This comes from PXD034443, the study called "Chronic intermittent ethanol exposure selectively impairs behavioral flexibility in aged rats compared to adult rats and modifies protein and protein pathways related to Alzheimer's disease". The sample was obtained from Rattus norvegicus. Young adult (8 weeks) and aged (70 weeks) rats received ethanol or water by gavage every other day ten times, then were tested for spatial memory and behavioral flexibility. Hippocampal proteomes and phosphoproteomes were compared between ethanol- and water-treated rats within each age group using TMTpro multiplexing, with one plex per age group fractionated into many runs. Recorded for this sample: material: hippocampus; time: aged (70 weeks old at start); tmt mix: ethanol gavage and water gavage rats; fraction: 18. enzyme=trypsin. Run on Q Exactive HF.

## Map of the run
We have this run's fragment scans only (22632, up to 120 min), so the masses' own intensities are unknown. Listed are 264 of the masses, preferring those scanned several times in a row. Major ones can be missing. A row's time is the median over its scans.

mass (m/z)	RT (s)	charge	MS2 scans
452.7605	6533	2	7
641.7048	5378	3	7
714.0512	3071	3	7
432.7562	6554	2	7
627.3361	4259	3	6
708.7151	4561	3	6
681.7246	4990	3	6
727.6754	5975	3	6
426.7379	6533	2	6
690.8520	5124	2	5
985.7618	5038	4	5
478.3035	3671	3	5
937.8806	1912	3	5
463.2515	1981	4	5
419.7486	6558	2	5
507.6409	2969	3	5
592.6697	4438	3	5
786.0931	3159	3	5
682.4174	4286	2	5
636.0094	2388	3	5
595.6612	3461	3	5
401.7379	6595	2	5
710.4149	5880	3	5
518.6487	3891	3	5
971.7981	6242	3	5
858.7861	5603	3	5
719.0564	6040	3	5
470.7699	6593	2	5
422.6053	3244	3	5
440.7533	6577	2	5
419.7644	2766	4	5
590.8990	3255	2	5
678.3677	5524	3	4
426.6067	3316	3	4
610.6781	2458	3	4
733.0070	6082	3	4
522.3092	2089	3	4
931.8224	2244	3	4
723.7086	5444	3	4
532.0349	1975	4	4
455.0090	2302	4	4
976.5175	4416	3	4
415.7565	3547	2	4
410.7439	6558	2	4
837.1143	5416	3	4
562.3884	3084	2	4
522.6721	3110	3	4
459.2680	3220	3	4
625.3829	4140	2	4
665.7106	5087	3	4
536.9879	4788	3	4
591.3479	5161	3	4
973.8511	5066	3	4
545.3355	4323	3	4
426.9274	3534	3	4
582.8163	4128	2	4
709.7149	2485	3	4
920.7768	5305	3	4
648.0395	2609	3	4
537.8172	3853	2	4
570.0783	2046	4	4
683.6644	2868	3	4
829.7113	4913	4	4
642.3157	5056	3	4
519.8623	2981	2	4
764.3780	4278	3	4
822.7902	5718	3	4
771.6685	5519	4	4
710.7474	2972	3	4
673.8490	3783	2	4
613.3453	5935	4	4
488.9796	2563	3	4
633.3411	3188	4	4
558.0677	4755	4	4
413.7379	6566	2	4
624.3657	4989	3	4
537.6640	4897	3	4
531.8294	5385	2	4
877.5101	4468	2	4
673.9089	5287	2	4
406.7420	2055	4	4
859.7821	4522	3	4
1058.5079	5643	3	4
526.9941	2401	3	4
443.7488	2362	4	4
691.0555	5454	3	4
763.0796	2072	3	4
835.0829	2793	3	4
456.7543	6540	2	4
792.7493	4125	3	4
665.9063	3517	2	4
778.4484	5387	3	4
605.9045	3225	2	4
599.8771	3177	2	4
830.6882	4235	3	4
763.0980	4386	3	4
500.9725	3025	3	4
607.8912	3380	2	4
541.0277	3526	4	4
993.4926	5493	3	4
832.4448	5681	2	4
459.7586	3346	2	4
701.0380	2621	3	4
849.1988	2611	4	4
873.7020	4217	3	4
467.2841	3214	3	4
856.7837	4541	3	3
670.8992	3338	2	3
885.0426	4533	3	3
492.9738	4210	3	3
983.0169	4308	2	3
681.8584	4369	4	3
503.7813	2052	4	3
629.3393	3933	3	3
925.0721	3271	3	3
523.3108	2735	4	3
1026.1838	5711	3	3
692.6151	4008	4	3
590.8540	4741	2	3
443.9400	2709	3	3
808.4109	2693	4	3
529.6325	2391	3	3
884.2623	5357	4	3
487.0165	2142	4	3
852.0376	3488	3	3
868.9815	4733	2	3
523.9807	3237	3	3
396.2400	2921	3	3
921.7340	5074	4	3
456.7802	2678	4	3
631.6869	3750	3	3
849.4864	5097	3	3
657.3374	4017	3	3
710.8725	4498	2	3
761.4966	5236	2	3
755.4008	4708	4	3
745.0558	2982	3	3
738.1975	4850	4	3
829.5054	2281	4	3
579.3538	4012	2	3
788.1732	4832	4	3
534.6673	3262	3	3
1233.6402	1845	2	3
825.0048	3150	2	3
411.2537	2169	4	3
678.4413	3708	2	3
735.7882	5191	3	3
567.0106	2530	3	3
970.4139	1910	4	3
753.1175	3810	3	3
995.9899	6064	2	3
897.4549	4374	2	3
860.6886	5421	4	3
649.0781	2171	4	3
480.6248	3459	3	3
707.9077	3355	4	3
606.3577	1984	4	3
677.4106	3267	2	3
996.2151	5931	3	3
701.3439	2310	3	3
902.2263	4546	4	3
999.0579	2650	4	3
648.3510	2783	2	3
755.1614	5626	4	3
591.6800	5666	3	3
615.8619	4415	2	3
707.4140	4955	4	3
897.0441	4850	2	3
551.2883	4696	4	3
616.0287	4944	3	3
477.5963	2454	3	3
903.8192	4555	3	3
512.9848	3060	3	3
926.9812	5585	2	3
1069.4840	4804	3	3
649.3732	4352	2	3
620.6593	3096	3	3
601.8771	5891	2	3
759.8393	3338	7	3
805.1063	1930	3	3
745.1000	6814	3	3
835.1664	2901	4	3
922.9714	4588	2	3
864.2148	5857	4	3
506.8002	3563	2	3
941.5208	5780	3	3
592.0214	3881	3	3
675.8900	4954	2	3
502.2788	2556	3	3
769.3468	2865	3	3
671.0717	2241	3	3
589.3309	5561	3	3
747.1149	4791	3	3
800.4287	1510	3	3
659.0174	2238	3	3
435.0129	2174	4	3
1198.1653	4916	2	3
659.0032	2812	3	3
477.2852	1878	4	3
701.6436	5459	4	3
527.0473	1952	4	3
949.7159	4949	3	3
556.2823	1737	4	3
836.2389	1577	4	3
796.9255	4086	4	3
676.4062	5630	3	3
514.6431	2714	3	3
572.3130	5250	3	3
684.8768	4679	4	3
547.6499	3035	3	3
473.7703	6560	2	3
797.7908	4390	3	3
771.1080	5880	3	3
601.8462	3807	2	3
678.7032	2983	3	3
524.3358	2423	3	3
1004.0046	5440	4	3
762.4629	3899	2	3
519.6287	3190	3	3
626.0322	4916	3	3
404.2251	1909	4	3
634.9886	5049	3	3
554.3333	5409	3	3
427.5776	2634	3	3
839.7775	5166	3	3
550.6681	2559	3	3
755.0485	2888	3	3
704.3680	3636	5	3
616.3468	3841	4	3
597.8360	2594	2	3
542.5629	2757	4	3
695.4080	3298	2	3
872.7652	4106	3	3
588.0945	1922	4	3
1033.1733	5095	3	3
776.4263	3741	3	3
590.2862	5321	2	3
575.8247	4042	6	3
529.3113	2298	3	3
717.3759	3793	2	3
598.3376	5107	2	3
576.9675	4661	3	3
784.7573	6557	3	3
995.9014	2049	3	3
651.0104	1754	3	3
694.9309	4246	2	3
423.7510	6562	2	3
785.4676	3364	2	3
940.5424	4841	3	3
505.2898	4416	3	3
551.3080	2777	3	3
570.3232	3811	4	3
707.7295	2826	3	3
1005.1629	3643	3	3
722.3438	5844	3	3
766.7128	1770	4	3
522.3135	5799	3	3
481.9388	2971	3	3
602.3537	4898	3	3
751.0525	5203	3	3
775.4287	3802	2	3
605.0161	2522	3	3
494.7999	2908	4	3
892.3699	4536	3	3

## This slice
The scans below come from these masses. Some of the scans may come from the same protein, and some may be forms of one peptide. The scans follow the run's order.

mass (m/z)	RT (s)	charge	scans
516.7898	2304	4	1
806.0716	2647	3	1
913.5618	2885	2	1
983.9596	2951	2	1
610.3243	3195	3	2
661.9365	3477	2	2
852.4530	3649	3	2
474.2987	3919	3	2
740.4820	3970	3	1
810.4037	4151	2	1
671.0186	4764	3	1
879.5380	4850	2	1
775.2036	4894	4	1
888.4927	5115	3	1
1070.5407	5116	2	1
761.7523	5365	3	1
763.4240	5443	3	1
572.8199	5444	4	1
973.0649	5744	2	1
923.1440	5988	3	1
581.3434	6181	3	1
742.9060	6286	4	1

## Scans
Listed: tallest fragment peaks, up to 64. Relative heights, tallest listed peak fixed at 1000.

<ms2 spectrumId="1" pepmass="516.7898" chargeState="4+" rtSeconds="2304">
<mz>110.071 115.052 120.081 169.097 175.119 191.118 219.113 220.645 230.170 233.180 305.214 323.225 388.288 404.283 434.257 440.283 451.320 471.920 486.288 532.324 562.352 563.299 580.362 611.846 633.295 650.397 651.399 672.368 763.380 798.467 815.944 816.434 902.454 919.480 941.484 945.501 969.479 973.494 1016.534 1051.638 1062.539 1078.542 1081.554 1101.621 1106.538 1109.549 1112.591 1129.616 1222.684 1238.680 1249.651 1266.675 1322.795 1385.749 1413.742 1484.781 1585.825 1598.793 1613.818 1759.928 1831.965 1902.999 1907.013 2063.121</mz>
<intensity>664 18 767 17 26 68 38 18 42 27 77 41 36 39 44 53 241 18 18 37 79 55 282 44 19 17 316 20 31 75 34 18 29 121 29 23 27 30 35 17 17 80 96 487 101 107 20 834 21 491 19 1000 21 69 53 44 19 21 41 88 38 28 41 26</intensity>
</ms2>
Fragment assignments: 451.320 -> y1, 580.362 -> y2, 651.399 -> y3, 798.467 -> y4, 815.944 -> y11++, 434.257 -> b1, 563.299 -> b2, 763.380 -> b4, 919.480 -> b5, 1016.534 -> b6, 1129.616 -> b7, 1266.675 -> b8, 1413.742 -> b9, 471.920 -> b9+++, 1484.781 -> b10, 1613.818 -> b11, 562.352 -> y2-H2O, 902.454 -> b5-NH3, 1112.591 -> b7-NH3, 1249.651 -> b8-NH3, 1101.621 -> a7, 1238.680 -> a8, 1385.749 -> a9, 1585.825 -> a11, 191.118 -> int(FA-CO), 219.113 -> int(FA), 110.071 -> imm(H), 120.081 -> imm(F), 305.214 -> intact tag
Leading candidate: (+304.21)-EEAERPLHFAEK(+304.21) (high, 99%)

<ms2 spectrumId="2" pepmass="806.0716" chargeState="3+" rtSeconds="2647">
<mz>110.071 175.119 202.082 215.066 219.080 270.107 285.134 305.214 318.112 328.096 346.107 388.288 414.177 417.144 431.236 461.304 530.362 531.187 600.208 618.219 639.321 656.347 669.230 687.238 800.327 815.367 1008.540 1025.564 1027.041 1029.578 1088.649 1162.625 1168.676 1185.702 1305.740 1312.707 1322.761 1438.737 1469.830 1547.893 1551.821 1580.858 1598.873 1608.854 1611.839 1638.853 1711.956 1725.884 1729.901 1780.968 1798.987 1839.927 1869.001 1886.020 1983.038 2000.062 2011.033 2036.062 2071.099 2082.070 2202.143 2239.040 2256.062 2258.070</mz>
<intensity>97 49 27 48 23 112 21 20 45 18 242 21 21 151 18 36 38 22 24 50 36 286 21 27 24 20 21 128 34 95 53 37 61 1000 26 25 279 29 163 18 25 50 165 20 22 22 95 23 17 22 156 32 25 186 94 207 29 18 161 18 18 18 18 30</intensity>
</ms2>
Fragment assignments: 175.119 -> y1, 431.236 -> y3, 656.347 -> y5, 1088.649 -> y6, 1185.702 -> y7, 1322.761 -> y8, 1469.830 -> y9, 1598.873 -> y10, 1711.956 -> y11, 1798.987 -> y12, 1886.020 -> y13, 2000.062 -> y14, 2071.099 -> y15, 2202.143 -> y16, 215.066 -> b2, 346.107 -> b3, 417.144 -> b4, 531.187 -> b5, 618.219 -> b6, 639.321 -> y5-NH3, 1168.676 -> y7-NH3, 1305.740 -> y8-NH3, 1580.858 -> y10-H2O, 1780.968 -> y12-H2O, 1869.001 -> y13-NH3, 1983.038 -> y14-NH3, 1027.041 -> y15-H2O++, 328.096 -> b3-H2O, 600.208 -> b6-H2O, 687.238 -> b7-H2O, 800.327 -> b8-H2O, 318.112 -> a3, 202.082 -> int(NS), 285.134 -> int(FH), 414.177 -> int(EFH), 530.362 -> int(PK(+304.21)), 110.071 -> imm(H), 305.214 -> intact tag
Leading candidate: (+42.01)-GDMANSSIEFHPK(+304.21)PQQQR (high, 99%)

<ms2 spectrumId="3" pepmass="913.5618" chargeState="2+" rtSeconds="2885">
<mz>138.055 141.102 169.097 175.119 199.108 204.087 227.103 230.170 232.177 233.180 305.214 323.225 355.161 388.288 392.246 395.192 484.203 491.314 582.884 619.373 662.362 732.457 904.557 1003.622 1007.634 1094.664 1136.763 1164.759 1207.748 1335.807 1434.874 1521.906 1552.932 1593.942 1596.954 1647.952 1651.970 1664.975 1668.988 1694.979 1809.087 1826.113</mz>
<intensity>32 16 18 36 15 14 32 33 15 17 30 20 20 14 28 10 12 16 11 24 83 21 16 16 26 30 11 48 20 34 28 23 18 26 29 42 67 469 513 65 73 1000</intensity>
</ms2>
Fragment assignments: 175.119 -> y1, 662.362 -> y6, 1094.664 -> y7, 1207.748 -> y8, 1335.807 -> y9, 1434.874 -> y10, 392.246 -> b1, 491.314 -> b2, 619.373 -> b3, 732.457 -> b4, 1164.759 -> b5, 582.884 -> b5++, 1552.932 -> b9, 1136.763 -> a5, 904.557 -> precursor-H2O++, 1826.113 -> precursor, 305.214 -> intact tag
Leading candidate: (+304.21)-SVQLK(+304.21)PGAYVR (high, 99%)

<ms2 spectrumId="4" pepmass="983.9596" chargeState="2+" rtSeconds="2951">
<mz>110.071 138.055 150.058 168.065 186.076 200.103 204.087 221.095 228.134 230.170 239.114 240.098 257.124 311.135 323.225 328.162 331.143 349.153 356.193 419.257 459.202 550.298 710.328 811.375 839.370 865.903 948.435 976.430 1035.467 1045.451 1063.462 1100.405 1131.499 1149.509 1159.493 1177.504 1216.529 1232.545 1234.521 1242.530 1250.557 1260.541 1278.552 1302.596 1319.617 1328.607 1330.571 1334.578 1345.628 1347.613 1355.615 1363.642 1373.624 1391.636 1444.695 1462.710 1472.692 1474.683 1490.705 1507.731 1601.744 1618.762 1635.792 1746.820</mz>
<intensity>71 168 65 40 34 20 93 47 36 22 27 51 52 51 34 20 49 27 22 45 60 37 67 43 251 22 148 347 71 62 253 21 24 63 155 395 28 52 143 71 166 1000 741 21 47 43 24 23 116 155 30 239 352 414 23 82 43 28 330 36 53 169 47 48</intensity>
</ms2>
Fragment assignments: 150.058 -> y1, 221.095 -> y2, 349.153 -> y3, 419.257 -> b1, 550.298 -> b2, 710.328 -> b3, 839.370 -> b4, 976.430 -> b5, 1063.462 -> b6, 1177.504 -> b7, 1278.552 -> b8, 1391.636 -> b9, 1490.705 -> b10, 1618.762 -> b11, 1746.820 -> b12, 331.143 -> y3-H2O, 459.202 -> y4-H2O, 1045.451 -> b6-H2O, 1159.493 -> b7-H2O, 1260.541 -> b8-H2O, 1373.624 -> b9-H2O, 1472.692 -> b10-H2O, 1601.744 -> b11-NH3, 811.375 -> a4, 948.435 -> a5, 1035.467 -> a6, 1149.509 -> a7, 1250.557 -> a8, 1363.642 -> a9, 1462.710 -> a10, 200.103 -> int(QA), 228.134 -> int(VQ), 257.124 -> int(QQ), 328.162 -> int(QQA), 356.193 -> int(VQQ), 110.071 -> imm(H)
Leading candidate: (+304.21)-NMC(+57.02)EHSNTLVQQAM (high, 99%)

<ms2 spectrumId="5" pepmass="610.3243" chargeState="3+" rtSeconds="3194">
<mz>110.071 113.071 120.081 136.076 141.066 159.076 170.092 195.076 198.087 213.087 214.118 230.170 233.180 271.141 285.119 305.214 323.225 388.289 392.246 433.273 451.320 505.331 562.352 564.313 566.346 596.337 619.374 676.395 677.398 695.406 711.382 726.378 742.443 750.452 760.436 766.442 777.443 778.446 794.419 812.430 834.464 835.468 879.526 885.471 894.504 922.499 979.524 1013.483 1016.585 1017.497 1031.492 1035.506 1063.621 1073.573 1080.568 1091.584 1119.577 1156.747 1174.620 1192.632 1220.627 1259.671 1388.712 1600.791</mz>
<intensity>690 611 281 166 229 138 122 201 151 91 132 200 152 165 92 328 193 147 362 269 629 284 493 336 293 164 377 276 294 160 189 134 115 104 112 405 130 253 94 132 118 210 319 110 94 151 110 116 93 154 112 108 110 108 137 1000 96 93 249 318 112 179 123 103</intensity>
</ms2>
Fragment assignments: 451.320 -> y1, 742.443 -> y3, 433.273 -> b1, 564.313 -> b2, 711.382 -> b3, 812.430 -> b4, 562.352 -> y2-NH3, 794.419 -> b4-H2O, 120.081 -> imm(F), 136.076 -> imm(Y), 305.214 -> intact tag
Leading candidate: (+304.21)-QMFTQM(+15.99)YQK(+304.21) (high, 99%)

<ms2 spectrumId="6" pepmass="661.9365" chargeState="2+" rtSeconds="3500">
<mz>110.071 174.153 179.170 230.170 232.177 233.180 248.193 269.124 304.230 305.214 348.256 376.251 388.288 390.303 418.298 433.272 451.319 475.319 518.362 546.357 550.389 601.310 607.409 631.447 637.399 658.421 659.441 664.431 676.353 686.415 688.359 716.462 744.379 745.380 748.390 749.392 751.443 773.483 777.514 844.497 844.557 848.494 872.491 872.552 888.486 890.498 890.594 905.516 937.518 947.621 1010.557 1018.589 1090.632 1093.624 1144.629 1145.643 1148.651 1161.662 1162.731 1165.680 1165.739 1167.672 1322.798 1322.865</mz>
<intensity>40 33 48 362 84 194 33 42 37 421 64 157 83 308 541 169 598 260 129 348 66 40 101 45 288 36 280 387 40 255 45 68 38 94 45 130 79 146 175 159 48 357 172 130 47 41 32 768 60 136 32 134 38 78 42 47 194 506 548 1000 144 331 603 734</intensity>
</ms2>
Fragment assignments: 451.319 -> y1, 550.389 -> y2, 607.409 -> y3, 664.431 -> y4, 777.514 -> y5, 890.594 -> y6, 947.621 -> y7, 376.251 -> b1, 433.272 -> b2, 546.357 -> b3, 659.441 -> b4, 716.462 -> b5, 773.483 -> b6, 872.552 -> b7, 348.256 -> a1, 518.362 -> a3, 631.447 -> a4, 844.557 -> a7, 1322.865 -> precursor, 305.214 -> intact tag
Leading candidate: (+304.21)-AGLIGGVK(+304.21) (high, 99%)

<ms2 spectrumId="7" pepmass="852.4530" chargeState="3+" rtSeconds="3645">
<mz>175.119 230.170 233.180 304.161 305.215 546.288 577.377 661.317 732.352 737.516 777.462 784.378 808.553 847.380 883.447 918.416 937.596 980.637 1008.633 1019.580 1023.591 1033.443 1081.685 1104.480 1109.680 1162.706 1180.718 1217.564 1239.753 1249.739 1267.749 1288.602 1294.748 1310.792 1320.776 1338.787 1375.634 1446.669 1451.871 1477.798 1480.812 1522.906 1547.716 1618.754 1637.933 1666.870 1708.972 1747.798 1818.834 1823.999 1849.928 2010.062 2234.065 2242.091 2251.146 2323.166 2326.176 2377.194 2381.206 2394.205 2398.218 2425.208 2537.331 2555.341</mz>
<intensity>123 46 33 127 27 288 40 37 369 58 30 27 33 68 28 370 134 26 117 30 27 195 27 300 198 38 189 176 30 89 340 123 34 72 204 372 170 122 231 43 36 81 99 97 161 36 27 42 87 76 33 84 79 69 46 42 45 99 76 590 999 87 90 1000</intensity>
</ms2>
Fragment assignments: 175.119 -> y1, 304.161 -> y2, 546.288 -> y4, 661.317 -> y5, 732.352 -> y6, 847.380 -> y7, 918.416 -> y8, 1033.443 -> y9, 1104.480 -> y10, 1217.564 -> y11, 1288.602 -> y12, 1375.634 -> y13, 1446.669 -> y14, 1547.716 -> y15, 1618.754 -> y16, 1747.798 -> y17, 1818.834 -> y18, 737.516 -> b1, 808.553 -> b2, 937.596 -> b3, 1008.633 -> b4, 1109.680 -> b5, 1180.718 -> b6, 1267.749 -> b7, 1338.787 -> b8, 1451.871 -> b9, 1522.906 -> b10, 1637.933 -> b11, 1708.972 -> b12, 1823.999 -> b13, 2010.062 -> b15, 1162.706 -> b6-H2O, 1249.739 -> b7-H2O, 1320.776 -> b8-H2O, 980.637 -> a4, 1081.685 -> a5, 1239.753 -> a7, 1310.792 -> a8, 2555.341 -> precursor, 305.215 -> intact tag
Leading candidate: (+304.21)-K(+304.21)AEATASALADADADLEER (high, 99%)

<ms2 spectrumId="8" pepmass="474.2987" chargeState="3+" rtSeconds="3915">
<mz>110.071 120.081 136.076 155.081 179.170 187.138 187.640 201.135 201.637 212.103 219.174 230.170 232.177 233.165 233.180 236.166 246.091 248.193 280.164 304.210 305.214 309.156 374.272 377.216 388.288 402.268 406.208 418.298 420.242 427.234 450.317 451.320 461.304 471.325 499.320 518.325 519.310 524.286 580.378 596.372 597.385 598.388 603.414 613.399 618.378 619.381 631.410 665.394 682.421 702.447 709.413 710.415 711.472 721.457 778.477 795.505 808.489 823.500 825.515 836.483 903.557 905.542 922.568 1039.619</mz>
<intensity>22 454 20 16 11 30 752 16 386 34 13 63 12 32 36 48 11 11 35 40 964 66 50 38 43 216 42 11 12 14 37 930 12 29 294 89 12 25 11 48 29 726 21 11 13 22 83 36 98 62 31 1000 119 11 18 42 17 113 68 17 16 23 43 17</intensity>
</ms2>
Fragment assignments: 451.320 -> y1, 598.388 -> y2, 711.472 -> y3, 825.515 -> y4, 922.568 -> y5, 402.268 -> b1, 499.320 -> b2, 596.372 -> b3, 710.415 -> b4, 823.500 -> b5, 580.378 -> y2-H2O, 808.489 -> y4-NH3, 905.542 -> y5-NH3, 374.272 -> a1, 471.325 -> a2, 682.421 -> a4, 795.505 -> a5, 212.103 -> int(PN), 309.156 -> int(PPN), 120.081 -> imm(F), 305.214 -> intact tag
Leading candidate: (+304.21)-PPPNLFK(+304.21) (high, 99%)

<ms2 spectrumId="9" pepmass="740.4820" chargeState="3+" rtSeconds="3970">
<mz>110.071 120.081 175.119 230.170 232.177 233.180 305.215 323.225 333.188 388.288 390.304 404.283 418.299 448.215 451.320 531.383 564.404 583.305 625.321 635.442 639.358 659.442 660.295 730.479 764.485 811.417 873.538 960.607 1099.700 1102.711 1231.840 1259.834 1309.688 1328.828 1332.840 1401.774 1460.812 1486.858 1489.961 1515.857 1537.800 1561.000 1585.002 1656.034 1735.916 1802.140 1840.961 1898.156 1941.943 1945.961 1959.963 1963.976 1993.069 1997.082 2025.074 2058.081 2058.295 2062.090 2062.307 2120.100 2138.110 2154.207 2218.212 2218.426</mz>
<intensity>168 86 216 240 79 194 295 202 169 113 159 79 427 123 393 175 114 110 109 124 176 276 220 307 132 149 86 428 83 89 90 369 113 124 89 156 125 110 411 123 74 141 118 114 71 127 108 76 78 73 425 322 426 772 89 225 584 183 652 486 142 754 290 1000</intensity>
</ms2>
Fragment assignments: 451.320 -> y1, 564.404 -> y2, 635.442 -> y3, 764.485 -> y4, 960.607 -> y6, 1489.961 -> y8, 1561.000 -> y9, 1802.140 -> y11, 418.299 -> b1, 531.383 -> b2, 659.442 -> b3, 730.479 -> b4, 1259.834 -> b6, 1585.002 -> b9, 1656.034 -> b10, 390.304 -> a1, 1231.840 -> a6, 305.215 -> intact tag
Leading candidate: (+304.21)-IIQAPK(+304.21)PVEAIK(+304.21) (high, 99%)

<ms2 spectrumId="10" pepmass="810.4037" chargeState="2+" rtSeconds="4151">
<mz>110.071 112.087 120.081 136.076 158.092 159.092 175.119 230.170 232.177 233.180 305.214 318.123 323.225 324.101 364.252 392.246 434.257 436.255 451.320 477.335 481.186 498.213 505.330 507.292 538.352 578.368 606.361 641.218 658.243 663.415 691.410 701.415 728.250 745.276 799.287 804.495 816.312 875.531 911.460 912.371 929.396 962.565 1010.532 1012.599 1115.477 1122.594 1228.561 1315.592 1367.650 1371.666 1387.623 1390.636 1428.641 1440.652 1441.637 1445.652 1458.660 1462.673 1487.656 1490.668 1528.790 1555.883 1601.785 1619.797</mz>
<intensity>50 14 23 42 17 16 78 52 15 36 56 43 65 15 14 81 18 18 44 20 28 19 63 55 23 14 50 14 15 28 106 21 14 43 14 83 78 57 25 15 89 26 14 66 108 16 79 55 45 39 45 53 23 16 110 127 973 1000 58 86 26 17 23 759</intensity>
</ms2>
Fragment assignments: 175.119 -> y1, 498.213 -> y3, 658.243 -> y4, 745.276 -> y5, 816.312 -> y6, 929.396 -> y7, 1115.477 -> y8, 1228.561 -> y9, 392.246 -> b1, 505.330 -> b2, 691.410 -> b3, 804.495 -> b4, 875.531 -> b5, 962.565 -> b6, 1122.594 -> b7, 158.092 -> y1-NH3, 318.123 -> y2-NH3, 481.186 -> y3-NH3, 641.218 -> y4-NH3, 728.250 -> y5-NH3, 799.287 -> y6-NH3, 912.371 -> y7-NH3, 364.252 -> a1, 477.335 -> a2, 663.415 -> a3, 1619.797 -> precursor, 112.087 -> imm(R-NH3), 136.076 -> imm(Y), 159.092 -> imm(W), 305.214 -> intact tag
Leading candidate: (+304.21)-SLWLASC(+57.02)YC(+57.02)R (high, 99%)

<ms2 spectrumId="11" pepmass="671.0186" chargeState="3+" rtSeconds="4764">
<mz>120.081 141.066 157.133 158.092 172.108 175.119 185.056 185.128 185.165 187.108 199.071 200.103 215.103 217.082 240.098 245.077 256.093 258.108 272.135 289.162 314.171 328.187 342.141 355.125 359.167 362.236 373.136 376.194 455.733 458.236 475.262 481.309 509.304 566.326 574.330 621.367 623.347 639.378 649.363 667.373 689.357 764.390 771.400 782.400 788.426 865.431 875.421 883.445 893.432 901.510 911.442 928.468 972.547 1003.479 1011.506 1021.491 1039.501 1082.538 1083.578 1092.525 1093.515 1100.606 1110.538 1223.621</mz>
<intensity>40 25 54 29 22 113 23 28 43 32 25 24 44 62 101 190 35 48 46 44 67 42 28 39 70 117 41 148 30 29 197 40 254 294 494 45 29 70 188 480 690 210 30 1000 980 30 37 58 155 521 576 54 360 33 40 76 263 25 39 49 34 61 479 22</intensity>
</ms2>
Fragment assignments: 175.119 -> y1, 289.162 -> y2, 376.194 -> y3, 475.262 -> y4, 574.330 -> y5, 689.357 -> y6, 788.426 -> y7, 901.510 -> y8, 972.547 -> y9, 1100.606 -> y10, 362.236 -> b1, 509.304 -> b2, 566.326 -> b3, 667.373 -> b4, 782.400 -> b5, 911.442 -> b6, 1039.501 -> b7, 1110.538 -> b8, 1223.621 -> b9, 158.092 -> y1-NH3, 272.135 -> y2-NH3, 359.167 -> y3-NH3, 458.236 -> y4-NH3, 771.400 -> y7-NH3, 1083.578 -> y10-NH3, 649.363 -> b4-H2O, 764.390 -> b5-H2O, 893.432 -> b6-H2O, 1021.491 -> b7-H2O, 1092.525 -> b8-H2O, 1093.515 -> b8-NH3, 481.309 -> a2, 639.378 -> a4, 883.445 -> a6, 1011.506 -> a7, 1082.538 -> a8, 157.133 -> int(AI-CO), 172.108 -> int(QA-CO), 185.128 -> int(AI), 187.108 -> int(VS), 199.071 -> int(TD-H2O), 200.103 -> int(QA), 215.103 -> int(VD), 217.082 -> int(TD), 240.098 -> int(EQ-H2O), 245.077 -> int(DE), 258.108 -> int(EQ), 314.171 -> int(VDV), 328.187 -> int(IVD), 355.125 -> int(DEQ-H2O), 373.136 -> int(DEQ), 120.081 -> imm(F)
Leading candidate: (+304.21)-GFGTDEQAIVDVVSNR (high, 99%)

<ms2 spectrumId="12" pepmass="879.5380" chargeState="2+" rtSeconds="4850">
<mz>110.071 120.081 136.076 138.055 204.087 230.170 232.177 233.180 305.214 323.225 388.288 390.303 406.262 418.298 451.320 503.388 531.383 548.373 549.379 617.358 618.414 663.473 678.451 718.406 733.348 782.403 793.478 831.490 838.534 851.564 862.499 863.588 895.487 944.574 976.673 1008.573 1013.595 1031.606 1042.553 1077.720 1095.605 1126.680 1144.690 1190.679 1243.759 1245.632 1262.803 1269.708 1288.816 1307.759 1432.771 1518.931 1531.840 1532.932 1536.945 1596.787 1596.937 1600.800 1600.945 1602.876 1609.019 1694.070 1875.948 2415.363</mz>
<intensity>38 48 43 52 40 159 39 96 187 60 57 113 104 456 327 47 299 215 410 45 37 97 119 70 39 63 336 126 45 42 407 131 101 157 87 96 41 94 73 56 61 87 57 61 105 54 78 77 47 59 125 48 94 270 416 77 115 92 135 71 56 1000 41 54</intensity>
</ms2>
Fragment assignments: 451.320 -> y1, 663.473 -> y3, 863.588 -> y5, 976.673 -> y6, 1077.720 -> y7, 406.262 -> b1, 782.403 -> b4, 895.487 -> b5, 1008.573 -> b6, 1095.605 -> b7, 1307.759 -> b9, 1288.816 -> y9-CH4SO, 617.358 -> b3-CH4SO, 718.406 -> b4-CH4SO, 831.490 -> b5-CH4SO, 944.574 -> b6-CH4SO, 1031.606 -> b7-CH4SO, 1144.690 -> b8-CH4SO, 1190.679 -> b8-H2O, 1243.759 -> b9-CH4SO, 305.214 -> intact tag
Leading candidate: (+304.21)-TM(+15.99)QTLLSLVK(+304.21) (fairly high, 90%)

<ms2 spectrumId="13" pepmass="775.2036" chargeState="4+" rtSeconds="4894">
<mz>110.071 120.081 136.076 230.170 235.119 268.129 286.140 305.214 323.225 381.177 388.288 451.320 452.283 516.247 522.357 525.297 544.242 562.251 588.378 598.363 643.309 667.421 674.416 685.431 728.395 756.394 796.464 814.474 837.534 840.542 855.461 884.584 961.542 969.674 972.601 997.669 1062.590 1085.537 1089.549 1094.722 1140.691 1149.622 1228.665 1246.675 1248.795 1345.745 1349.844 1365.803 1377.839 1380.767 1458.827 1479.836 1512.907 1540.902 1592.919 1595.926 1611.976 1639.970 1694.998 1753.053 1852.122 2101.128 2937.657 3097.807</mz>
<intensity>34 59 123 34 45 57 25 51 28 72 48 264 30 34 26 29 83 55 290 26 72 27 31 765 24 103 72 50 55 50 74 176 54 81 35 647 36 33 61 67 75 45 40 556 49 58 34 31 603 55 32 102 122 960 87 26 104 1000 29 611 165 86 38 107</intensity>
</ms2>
Fragment assignments: 451.320 -> y1, 588.378 -> y2, 685.431 -> y3, 814.474 -> y4, 961.542 -> y5, 1062.590 -> y6, 1149.622 -> y7, 1246.675 -> y8, 1345.745 -> y9, 1458.827 -> y10, 2101.128 -> y16, 452.283 -> b1, 884.584 -> b2, 997.669 -> b3, 1094.722 -> b4, 1248.795 -> b6, 1377.839 -> b7, 1540.902 -> b8, 1639.970 -> b9, 1753.053 -> b10, 1852.122 -> b11, 667.421 -> y3-H2O, 796.464 -> y4-H2O, 1228.665 -> y8-H2O, 969.674 -> a3, 1349.844 -> a7, 1512.907 -> a8, 1611.976 -> a9, 3097.807 -> precursor, 235.119 -> int(PH), 268.129 -> int(PST-H2O), 286.140 -> int(PST), 381.177 -> int(PPGE), 544.242 -> int(PPGEY), 562.251 -> int(PSTFE), 643.309 -> int(PPGEYV), 110.071 -> imm(H), 120.081 -> imm(F), 136.076 -> imm(Y), 305.214 -> intact tag
Leading candidate: (+304.21)-FK(+304.21)LPPGEYVLVPSTFEPHK(+304.21) (high, 99%)

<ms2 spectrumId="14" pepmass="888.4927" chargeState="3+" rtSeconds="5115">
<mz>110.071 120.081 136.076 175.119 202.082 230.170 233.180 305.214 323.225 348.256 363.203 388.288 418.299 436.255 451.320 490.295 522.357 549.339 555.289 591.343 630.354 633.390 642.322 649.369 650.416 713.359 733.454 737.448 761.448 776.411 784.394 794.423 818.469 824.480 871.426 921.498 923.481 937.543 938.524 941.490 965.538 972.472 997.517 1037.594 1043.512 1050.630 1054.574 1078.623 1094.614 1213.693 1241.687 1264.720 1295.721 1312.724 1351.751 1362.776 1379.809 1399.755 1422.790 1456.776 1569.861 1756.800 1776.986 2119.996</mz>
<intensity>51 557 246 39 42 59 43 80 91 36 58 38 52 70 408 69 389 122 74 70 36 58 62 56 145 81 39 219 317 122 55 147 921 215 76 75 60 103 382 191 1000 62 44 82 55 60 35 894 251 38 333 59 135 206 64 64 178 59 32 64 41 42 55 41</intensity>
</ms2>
Fragment assignments: 451.320 -> y1, 522.357 -> y2, 650.416 -> y3, 737.448 -> y4, 824.480 -> y5, 938.524 -> y6, 1037.594 -> y7, 1094.614 -> y8, 1264.720 -> y10, 1351.751 -> y11, 1422.790 -> y12, 490.295 -> b2, 591.343 -> b3, 761.448 -> b5, 818.469 -> b6, 965.538 -> b7, 1078.623 -> b8, 1241.687 -> b9, 1312.724 -> b10, 1399.755 -> b11, 1456.776 -> b12, 1569.861 -> b13, 633.390 -> y3-NH3, 921.498 -> y6-NH3, 630.354 -> b4-H2O, 733.454 -> a5, 937.543 -> a7, 1050.630 -> a8, 1213.693 -> a9, 202.082 -> int(NS), 120.081 -> imm(F), 136.076 -> imm(Y), 305.214 -> intact tag
Leading candidate: (+304.21)-GQTGLGFLYASGLGVNSSQAK(+304.21) (high, 99%)

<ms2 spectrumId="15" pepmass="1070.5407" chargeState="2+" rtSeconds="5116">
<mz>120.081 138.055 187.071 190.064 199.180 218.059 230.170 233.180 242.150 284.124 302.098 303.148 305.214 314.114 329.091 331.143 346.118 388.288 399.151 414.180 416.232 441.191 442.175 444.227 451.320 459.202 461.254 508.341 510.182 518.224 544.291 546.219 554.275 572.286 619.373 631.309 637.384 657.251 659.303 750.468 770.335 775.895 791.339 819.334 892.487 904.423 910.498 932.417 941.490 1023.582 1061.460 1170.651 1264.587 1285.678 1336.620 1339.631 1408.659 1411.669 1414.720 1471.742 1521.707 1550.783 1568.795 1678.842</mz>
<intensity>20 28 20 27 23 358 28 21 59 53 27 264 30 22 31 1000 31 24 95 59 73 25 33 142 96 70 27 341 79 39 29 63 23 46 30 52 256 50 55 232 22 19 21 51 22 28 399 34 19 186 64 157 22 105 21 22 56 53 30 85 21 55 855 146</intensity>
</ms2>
Fragment assignments: 451.320 -> y1, 508.341 -> y2, 637.384 -> y3, 750.468 -> y4, 910.498 -> y5, 1023.582 -> y6, 1170.651 -> y7, 1285.678 -> y8, 1414.720 -> y9, 1471.742 -> y10, 1568.795 -> y11, 218.059 -> b2, 331.143 -> b3, 444.227 -> b4, 572.286 -> b5, 619.373 -> y3-H2O, 892.487 -> y5-H2O, 1550.783 -> y11-H2O, 775.895 -> y11-H2O++, 1678.842 -> y12-H2O, 554.275 -> b5-H2O, 190.064 -> a2, 303.148 -> a3, 416.232 -> a4, 544.291 -> a5, 187.071 -> int(GE), 242.150 -> int(IQ), 284.124 -> int(PGE), 302.098 -> int(GED), 399.151 -> int(PGED), 546.219 -> int(PGEDF), 659.303 -> int(PGEDFL), 120.081 -> imm(F), 305.214 -> intact tag
Leading candidate: C(+57.02)GIIQPGEDFLC(+57.02)LEGK(+304.21) (high, 99%)

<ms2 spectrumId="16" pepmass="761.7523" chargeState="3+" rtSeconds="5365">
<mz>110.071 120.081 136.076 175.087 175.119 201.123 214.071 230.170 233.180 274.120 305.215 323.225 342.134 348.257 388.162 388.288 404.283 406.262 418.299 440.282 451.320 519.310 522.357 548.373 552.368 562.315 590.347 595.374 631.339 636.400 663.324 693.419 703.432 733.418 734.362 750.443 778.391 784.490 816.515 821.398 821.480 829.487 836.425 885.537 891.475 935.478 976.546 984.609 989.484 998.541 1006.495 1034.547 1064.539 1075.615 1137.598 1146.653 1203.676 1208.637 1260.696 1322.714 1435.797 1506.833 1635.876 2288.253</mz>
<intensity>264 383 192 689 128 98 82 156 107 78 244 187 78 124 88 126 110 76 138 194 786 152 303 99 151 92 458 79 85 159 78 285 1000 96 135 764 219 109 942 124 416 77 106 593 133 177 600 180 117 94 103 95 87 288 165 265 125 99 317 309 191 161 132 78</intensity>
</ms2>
Fragment assignments: 451.320 -> y1, 522.357 -> y2, 636.400 -> y3, 693.419 -> y4, 750.443 -> y5, 821.480 -> y6, 1137.598 -> y9, 1208.637 -> y10, 404.283 -> b1, 519.310 -> b2, 590.347 -> b3, 703.432 -> b4, 816.515 -> b5, 976.546 -> b6, 1075.615 -> b7, 1146.653 -> b8, 1203.676 -> b9, 1260.696 -> b10, 733.418 -> y5-NH3, 274.120 -> int(LC(+57.02)), 388.162 -> int(C(+57.02)VAG), 305.215 -> intact tag
Leading candidate: (+304.21)-VDAILC(+57.02)VAGGW(+15.99)AGGNAK(+304.21) (fairly high, 90%)

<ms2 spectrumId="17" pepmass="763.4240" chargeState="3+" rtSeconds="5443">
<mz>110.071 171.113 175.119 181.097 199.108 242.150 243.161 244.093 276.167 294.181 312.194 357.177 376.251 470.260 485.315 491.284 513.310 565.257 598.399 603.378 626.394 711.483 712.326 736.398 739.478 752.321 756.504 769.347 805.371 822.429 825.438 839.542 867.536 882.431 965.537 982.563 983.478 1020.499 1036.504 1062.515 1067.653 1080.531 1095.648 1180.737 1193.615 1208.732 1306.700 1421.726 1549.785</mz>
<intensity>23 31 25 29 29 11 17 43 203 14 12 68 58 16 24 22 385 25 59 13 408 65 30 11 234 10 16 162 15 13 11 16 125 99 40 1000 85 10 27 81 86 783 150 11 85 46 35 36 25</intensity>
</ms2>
Fragment assignments: 175.119 -> y1, 276.167 -> y2, 565.257 -> y5, 712.326 -> y6, 769.347 -> y7, 882.431 -> y8, 983.478 -> y9, 1080.531 -> y10, 1193.615 -> y11, 1306.700 -> y12, 1421.726 -> y13, 1549.785 -> y14, 376.251 -> b1, 513.310 -> b2, 626.394 -> b3, 739.478 -> b4, 867.536 -> b5, 982.563 -> b6, 1095.648 -> b7, 1208.732 -> b8, 752.321 -> y7-NH3, 1062.515 -> y10-H2O, 965.537 -> b6-NH3, 485.315 -> a2, 598.399 -> a3, 711.483 -> a4, 839.542 -> a5, 1067.653 -> a7, 1180.737 -> a8, 171.113 -> int(LG), 181.097 -> int(PT-H2O), 199.108 -> int(PT), 242.150 -> int(IQ), 244.093 -> int(QD), 294.181 -> int(LPT-H2O), 312.194 -> int(LPT), 357.177 -> int(IQD), 470.260 -> int(LIQD), 110.071 -> imm(H)
Leading candidate: (+304.21)-AHLIQDLLPTLGFSSDTR (high, 99%)

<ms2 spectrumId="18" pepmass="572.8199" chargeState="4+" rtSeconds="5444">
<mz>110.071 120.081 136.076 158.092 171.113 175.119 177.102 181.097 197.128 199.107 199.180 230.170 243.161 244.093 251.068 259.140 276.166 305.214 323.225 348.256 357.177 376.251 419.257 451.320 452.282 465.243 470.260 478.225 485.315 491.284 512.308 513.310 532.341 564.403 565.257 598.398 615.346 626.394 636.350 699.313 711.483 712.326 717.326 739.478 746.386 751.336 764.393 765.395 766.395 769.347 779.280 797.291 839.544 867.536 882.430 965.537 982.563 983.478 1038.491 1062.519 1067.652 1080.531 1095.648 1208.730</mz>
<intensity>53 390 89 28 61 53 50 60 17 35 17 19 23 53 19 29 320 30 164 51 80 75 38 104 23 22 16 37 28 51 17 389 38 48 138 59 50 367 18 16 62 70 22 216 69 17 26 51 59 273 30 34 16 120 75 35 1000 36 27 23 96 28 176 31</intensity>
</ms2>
The same neutral mass as scan 17, at another charge and at about the same time. Shared peaks include scan 17's y1, y2, y5, y6, y7, y8, y9 and y10.
Fragment assignments: 175.119 -> y1, 276.166 -> y2, 478.225 -> y4, 565.257 -> y5, 712.326 -> y6, 769.347 -> y7, 882.430 -> y8, 983.478 -> y9, 1080.531 -> y10, 376.251 -> b1, 513.310 -> b2, 626.394 -> b3, 739.478 -> b4, 867.536 -> b5, 982.563 -> b6, 1095.648 -> b7, 1208.730 -> b8, 158.092 -> y1-NH3, 259.140 -> y2-NH3, 751.336 -> y7-H2O, 1062.519 -> y10-H2O, 766.395 -> y14-H2O++, 965.537 -> b6-NH3, 348.256 -> a1, 485.315 -> a2, 598.398 -> a3, 711.483 -> a4, 839.544 -> a5, 1067.652 -> a7, 171.113 -> int(LG), 181.097 -> int(PT-H2O), 199.107 -> int(PT), 244.093 -> int(QD), 357.177 -> int(IQD), 470.260 -> int(LIQD), 110.071 -> imm(H), 120.081 -> imm(F), 305.214 -> intact tag
Leading candidate: (+304.21)-AHLIQDLLPTLGFSSDTR (high, 99%)

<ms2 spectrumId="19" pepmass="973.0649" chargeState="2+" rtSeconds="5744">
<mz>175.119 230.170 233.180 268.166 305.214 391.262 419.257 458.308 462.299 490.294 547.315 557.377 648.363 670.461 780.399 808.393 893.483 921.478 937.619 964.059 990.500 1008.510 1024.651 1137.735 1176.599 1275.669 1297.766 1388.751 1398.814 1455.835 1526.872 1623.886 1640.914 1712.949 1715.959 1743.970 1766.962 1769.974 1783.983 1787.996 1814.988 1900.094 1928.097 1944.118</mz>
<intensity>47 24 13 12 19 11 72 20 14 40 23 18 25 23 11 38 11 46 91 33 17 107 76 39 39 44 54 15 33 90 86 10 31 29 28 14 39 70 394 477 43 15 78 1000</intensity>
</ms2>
Fragment assignments: 175.119 -> y1, 458.308 -> y4, 557.377 -> y5, 670.461 -> y6, 937.619 -> y9, 1024.651 -> y10, 1137.735 -> y11, 1297.766 -> y12, 1398.814 -> y13, 1455.835 -> y14, 1526.872 -> y15, 419.257 -> b1, 490.294 -> b2, 547.315 -> b3, 648.363 -> b4, 808.393 -> b5, 921.478 -> b6, 1008.510 -> b7, 1176.599 -> b9, 1275.669 -> b10, 1388.751 -> b11, 990.500 -> b7-H2O, 391.262 -> a1, 462.299 -> a2, 780.399 -> a5, 893.483 -> a6, 964.059 -> precursor-H2O++, 268.166 -> int(PAV), 305.214 -> intact tag
Leading candidate: (+304.21)-NAGTC(+57.02)LSPAVIVGLLR (high, 99%)

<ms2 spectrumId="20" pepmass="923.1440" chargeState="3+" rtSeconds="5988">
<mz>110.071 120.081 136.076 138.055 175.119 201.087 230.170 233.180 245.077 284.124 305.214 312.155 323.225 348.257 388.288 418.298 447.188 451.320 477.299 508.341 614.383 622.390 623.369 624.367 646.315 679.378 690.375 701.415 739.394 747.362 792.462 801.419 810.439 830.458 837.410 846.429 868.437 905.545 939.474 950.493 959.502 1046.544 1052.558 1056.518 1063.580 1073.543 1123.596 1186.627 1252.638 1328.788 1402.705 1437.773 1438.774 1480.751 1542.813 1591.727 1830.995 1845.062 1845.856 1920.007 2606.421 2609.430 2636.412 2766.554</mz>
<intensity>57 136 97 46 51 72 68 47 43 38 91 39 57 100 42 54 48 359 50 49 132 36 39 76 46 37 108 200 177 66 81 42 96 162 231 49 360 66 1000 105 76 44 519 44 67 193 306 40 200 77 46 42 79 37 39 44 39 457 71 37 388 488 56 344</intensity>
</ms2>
Fragment assignments: 451.320 -> y1, 614.383 -> y2, 701.415 -> y3, 830.458 -> y4, 959.502 -> y5, 1073.543 -> y6, 1186.627 -> y7, 1402.705 -> y9, 950.493 -> y14++, 477.299 -> b2, 624.367 -> b3, 739.394 -> b4, 868.437 -> b5, 939.474 -> b6, 1052.558 -> b7, 1123.596 -> b8, 1252.638 -> b9, 1480.751 -> b11, 1056.518 -> y6-NH3, 201.087 -> int(EA), 245.077 -> int(DE), 120.081 -> imm(F), 136.076 -> imm(Y), 305.214 -> intact tag
Leading candidate: (+304.21)-TAFDEAIAELDTLNEESYK(+304.21) (high, 99%)

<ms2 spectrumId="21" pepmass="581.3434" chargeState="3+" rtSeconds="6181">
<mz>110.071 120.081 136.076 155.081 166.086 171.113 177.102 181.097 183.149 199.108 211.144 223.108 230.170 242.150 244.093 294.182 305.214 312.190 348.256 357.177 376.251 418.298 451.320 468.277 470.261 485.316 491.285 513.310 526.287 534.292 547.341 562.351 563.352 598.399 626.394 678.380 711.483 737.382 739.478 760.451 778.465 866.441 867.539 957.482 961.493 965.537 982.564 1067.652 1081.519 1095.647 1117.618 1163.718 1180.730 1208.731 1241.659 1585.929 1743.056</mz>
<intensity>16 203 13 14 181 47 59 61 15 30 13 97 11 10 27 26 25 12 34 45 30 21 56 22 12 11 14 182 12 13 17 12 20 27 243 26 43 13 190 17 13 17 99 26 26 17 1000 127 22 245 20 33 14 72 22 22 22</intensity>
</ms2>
Relative to scan 17, this peptide measures about 546.24 Da lighter. Recurring here: that scan's b1, b2, b3, b4, b5, b6, b7 and b8. Shifted by that mass: scan 17's y6 to 166.086 (y1 here), y7 to 223.108 (y2 here), y10 to 534.292 (y5 here).
Fragment assignments: 166.086 -> y1, 223.108 -> y2, 534.292 -> y5, 376.251 -> b1, 513.310 -> b2, 626.394 -> b3, 739.478 -> b4, 867.539 -> b5, 982.564 -> b6, 1095.647 -> b7, 1208.731 -> b8, 965.537 -> b6-NH3, 348.256 -> a1, 485.316 -> a2, 598.399 -> a3, 711.483 -> a4, 1067.652 -> a7, 1180.730 -> a8, 171.113 -> int(LG), 181.097 -> int(PT-H2O), 183.149 -> int(LP-CO), 199.108 -> int(PT), 211.144 -> int(LP), 242.150 -> int(IQ), 244.093 -> int(QD), 294.182 -> int(LPT-H2O), 312.190 -> int(LPT), 357.177 -> int(IQD), 470.261 -> int(LIQD), 110.071 -> imm(H), 120.081 -> imm(F), 305.214 -> intact tag
Leading candidate: (+304.21)-AHLIQDLLPTLGF (high, 99%)

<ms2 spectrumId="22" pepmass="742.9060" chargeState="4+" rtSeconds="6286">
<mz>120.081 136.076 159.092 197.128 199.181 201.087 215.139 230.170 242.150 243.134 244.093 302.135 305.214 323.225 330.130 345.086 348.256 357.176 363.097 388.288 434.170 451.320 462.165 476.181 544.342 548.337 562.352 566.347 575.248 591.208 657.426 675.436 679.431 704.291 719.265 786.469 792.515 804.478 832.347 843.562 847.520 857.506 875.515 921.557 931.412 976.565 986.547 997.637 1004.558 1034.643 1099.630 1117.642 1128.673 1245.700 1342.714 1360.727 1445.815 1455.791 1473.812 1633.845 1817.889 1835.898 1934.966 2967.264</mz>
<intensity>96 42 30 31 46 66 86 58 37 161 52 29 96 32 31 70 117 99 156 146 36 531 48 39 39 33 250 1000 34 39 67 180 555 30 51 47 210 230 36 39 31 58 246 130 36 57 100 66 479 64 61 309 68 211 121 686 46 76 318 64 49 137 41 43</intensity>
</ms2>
Fragment assignments: 451.320 -> y1, 566.347 -> y2, 679.431 -> y3, 792.515 -> y4, 921.557 -> y5, 1034.643 -> y6, 562.352 -> b2, 675.436 -> b3, 804.478 -> b4, 875.515 -> b5, 1004.558 -> b6, 1117.642 -> b7, 1245.700 -> b8, 1360.727 -> b9, 1473.812 -> b10, 1633.845 -> b11, 1835.898 -> b13, 1934.966 -> b14, 548.337 -> y2-H2O, 544.342 -> b2-H2O, 657.426 -> b3-H2O, 786.469 -> b4-H2O, 857.506 -> b5-H2O, 986.547 -> b6-H2O, 1099.630 -> b7-H2O, 1342.714 -> b9-H2O, 1455.791 -> b10-H2O, 1817.889 -> b13-H2O, 847.520 -> a5, 976.565 -> a6, 1445.815 -> a10, 201.087 -> int(EA), 215.139 -> int(IE-CO), 242.150 -> int(LQ), 243.134 -> int(IE), 244.093 -> int(QD), 302.135 -> int(SDV), 330.130 -> int(EAE), 345.086 -> int(C(+57.02)SD-H2O), 357.176 -> int(LQD), 363.097 -> int(C(+57.02)SD), 462.165 -> int(C(+57.02)SDV), 476.181 -> int(DIC(+57.02)S), 305.214 -> intact tag
Leading candidate: EK(+304.21)IEAELQDIC(+57.02)SDVLELLDK(+304.21) (high, 99%)

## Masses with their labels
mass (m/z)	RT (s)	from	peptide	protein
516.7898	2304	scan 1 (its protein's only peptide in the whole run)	(+304.21)-EEAERPLHFAEK(+304.21)	Arap1 (rests on one peptide)
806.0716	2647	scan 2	(+42.01)-GDMANSSIEFHPK(+304.21)PQQQR	Atp2b3
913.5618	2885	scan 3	(+304.21)-SVQLK(+304.21)PGAYVR	Fbxo7
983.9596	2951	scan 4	(+304.21)-NMC(+57.02)EHSNTLVQQAM	Mtor
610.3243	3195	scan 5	(+304.21)-QMFTQM(+15.99)YQK(+304.21)	Anxa7
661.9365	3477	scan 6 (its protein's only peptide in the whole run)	(+304.21)-AGLIGGVK(+304.21)	Ddc (rests on one peptide)
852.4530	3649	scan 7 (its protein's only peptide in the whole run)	(+304.21)-K(+304.21)AEATASALADADADLEER	Chmp2a (rests on one peptide)
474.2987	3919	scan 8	(+304.21)-PPPNLFK(+304.21)	Capn2
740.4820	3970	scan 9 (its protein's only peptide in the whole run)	(+304.21)-IIQAPK(+304.21)PVEAIK(+304.21)	Chordc1 (rests on one peptide)
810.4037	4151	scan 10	(+304.21)-SLWLASC(+57.02)YC(+57.02)R	Fbxo41
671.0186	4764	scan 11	(+304.21)-GFGTDEQAIVDVVSNR	Anxa7
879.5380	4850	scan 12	(+304.21)-TM(+15.99)QTLLSLVK(+304.21)	Hprt1
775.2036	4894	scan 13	(+304.21)-FK(+304.21)LPPGEYVLVPSTFEPHK(+304.21)	Capn2
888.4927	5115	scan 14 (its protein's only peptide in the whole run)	(+304.21)-GQTGLGFLYASGLGVNSSQAK(+304.21)	Sel1l (rests on one peptide)
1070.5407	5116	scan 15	C(+57.02)GIIQPGEDFLC(+57.02)LEGK(+304.21)	Atp2b3
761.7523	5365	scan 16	(+304.21)-VDAILC(+57.02)VAGGW(+15.99)AGGNAK(+304.21)	Qdpr
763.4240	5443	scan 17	(+304.21)-AHLIQDLLPTLGFSSDTR	Fbxo7
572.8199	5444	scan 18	(+304.21)-AHLIQDLLPTLGFSSDTR	Fbxo7
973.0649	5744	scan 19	(+304.21)-NAGTC(+57.02)LSPAVIVGLLR	Phgdh
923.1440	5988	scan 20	(+304.21)-TAFDEAIAELDTLNEESYK(+304.21)	Ywhab
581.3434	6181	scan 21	(+304.21)-AHLIQDLLPTLGF	Fbxo7
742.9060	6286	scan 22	EK(+304.21)IEAELQDIC(+57.02)SDVLELLDK(+304.21)	Ywhab

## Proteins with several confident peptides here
- Scans 2 and 15: 2 peptides of Plasma membrane calcium-transporting ATPase 3 (Atp2b3, Q64568). These scans cover residues 2-19 and 719-734 of its 1258 residues.
- Scans 3, 17, 18 and 21: 3 peptides of F-box only protein 7 (Fbxo7, Q68FS3). These scans cover residues 28-45 and 276-286 of its 522 residues.
- Scans 5 and 11: 2 peptides of Annexin (Anxa7, F7F6D1). These scans cover residues 209-224 and 465-473 of its 497 residues.
- Scans 8 and 13: 2 peptides of Calpain-2 catalytic subunit (Capn2, Q07009). These scans cover residues 220-226 and 475-493 of its 700 residues.
- Scans 20 and 22: 2 peptides of 14-3-3 protein beta/alpha (Ywhab, P35213). These scans cover residues 86-105 and 196-214 of its 246 residues.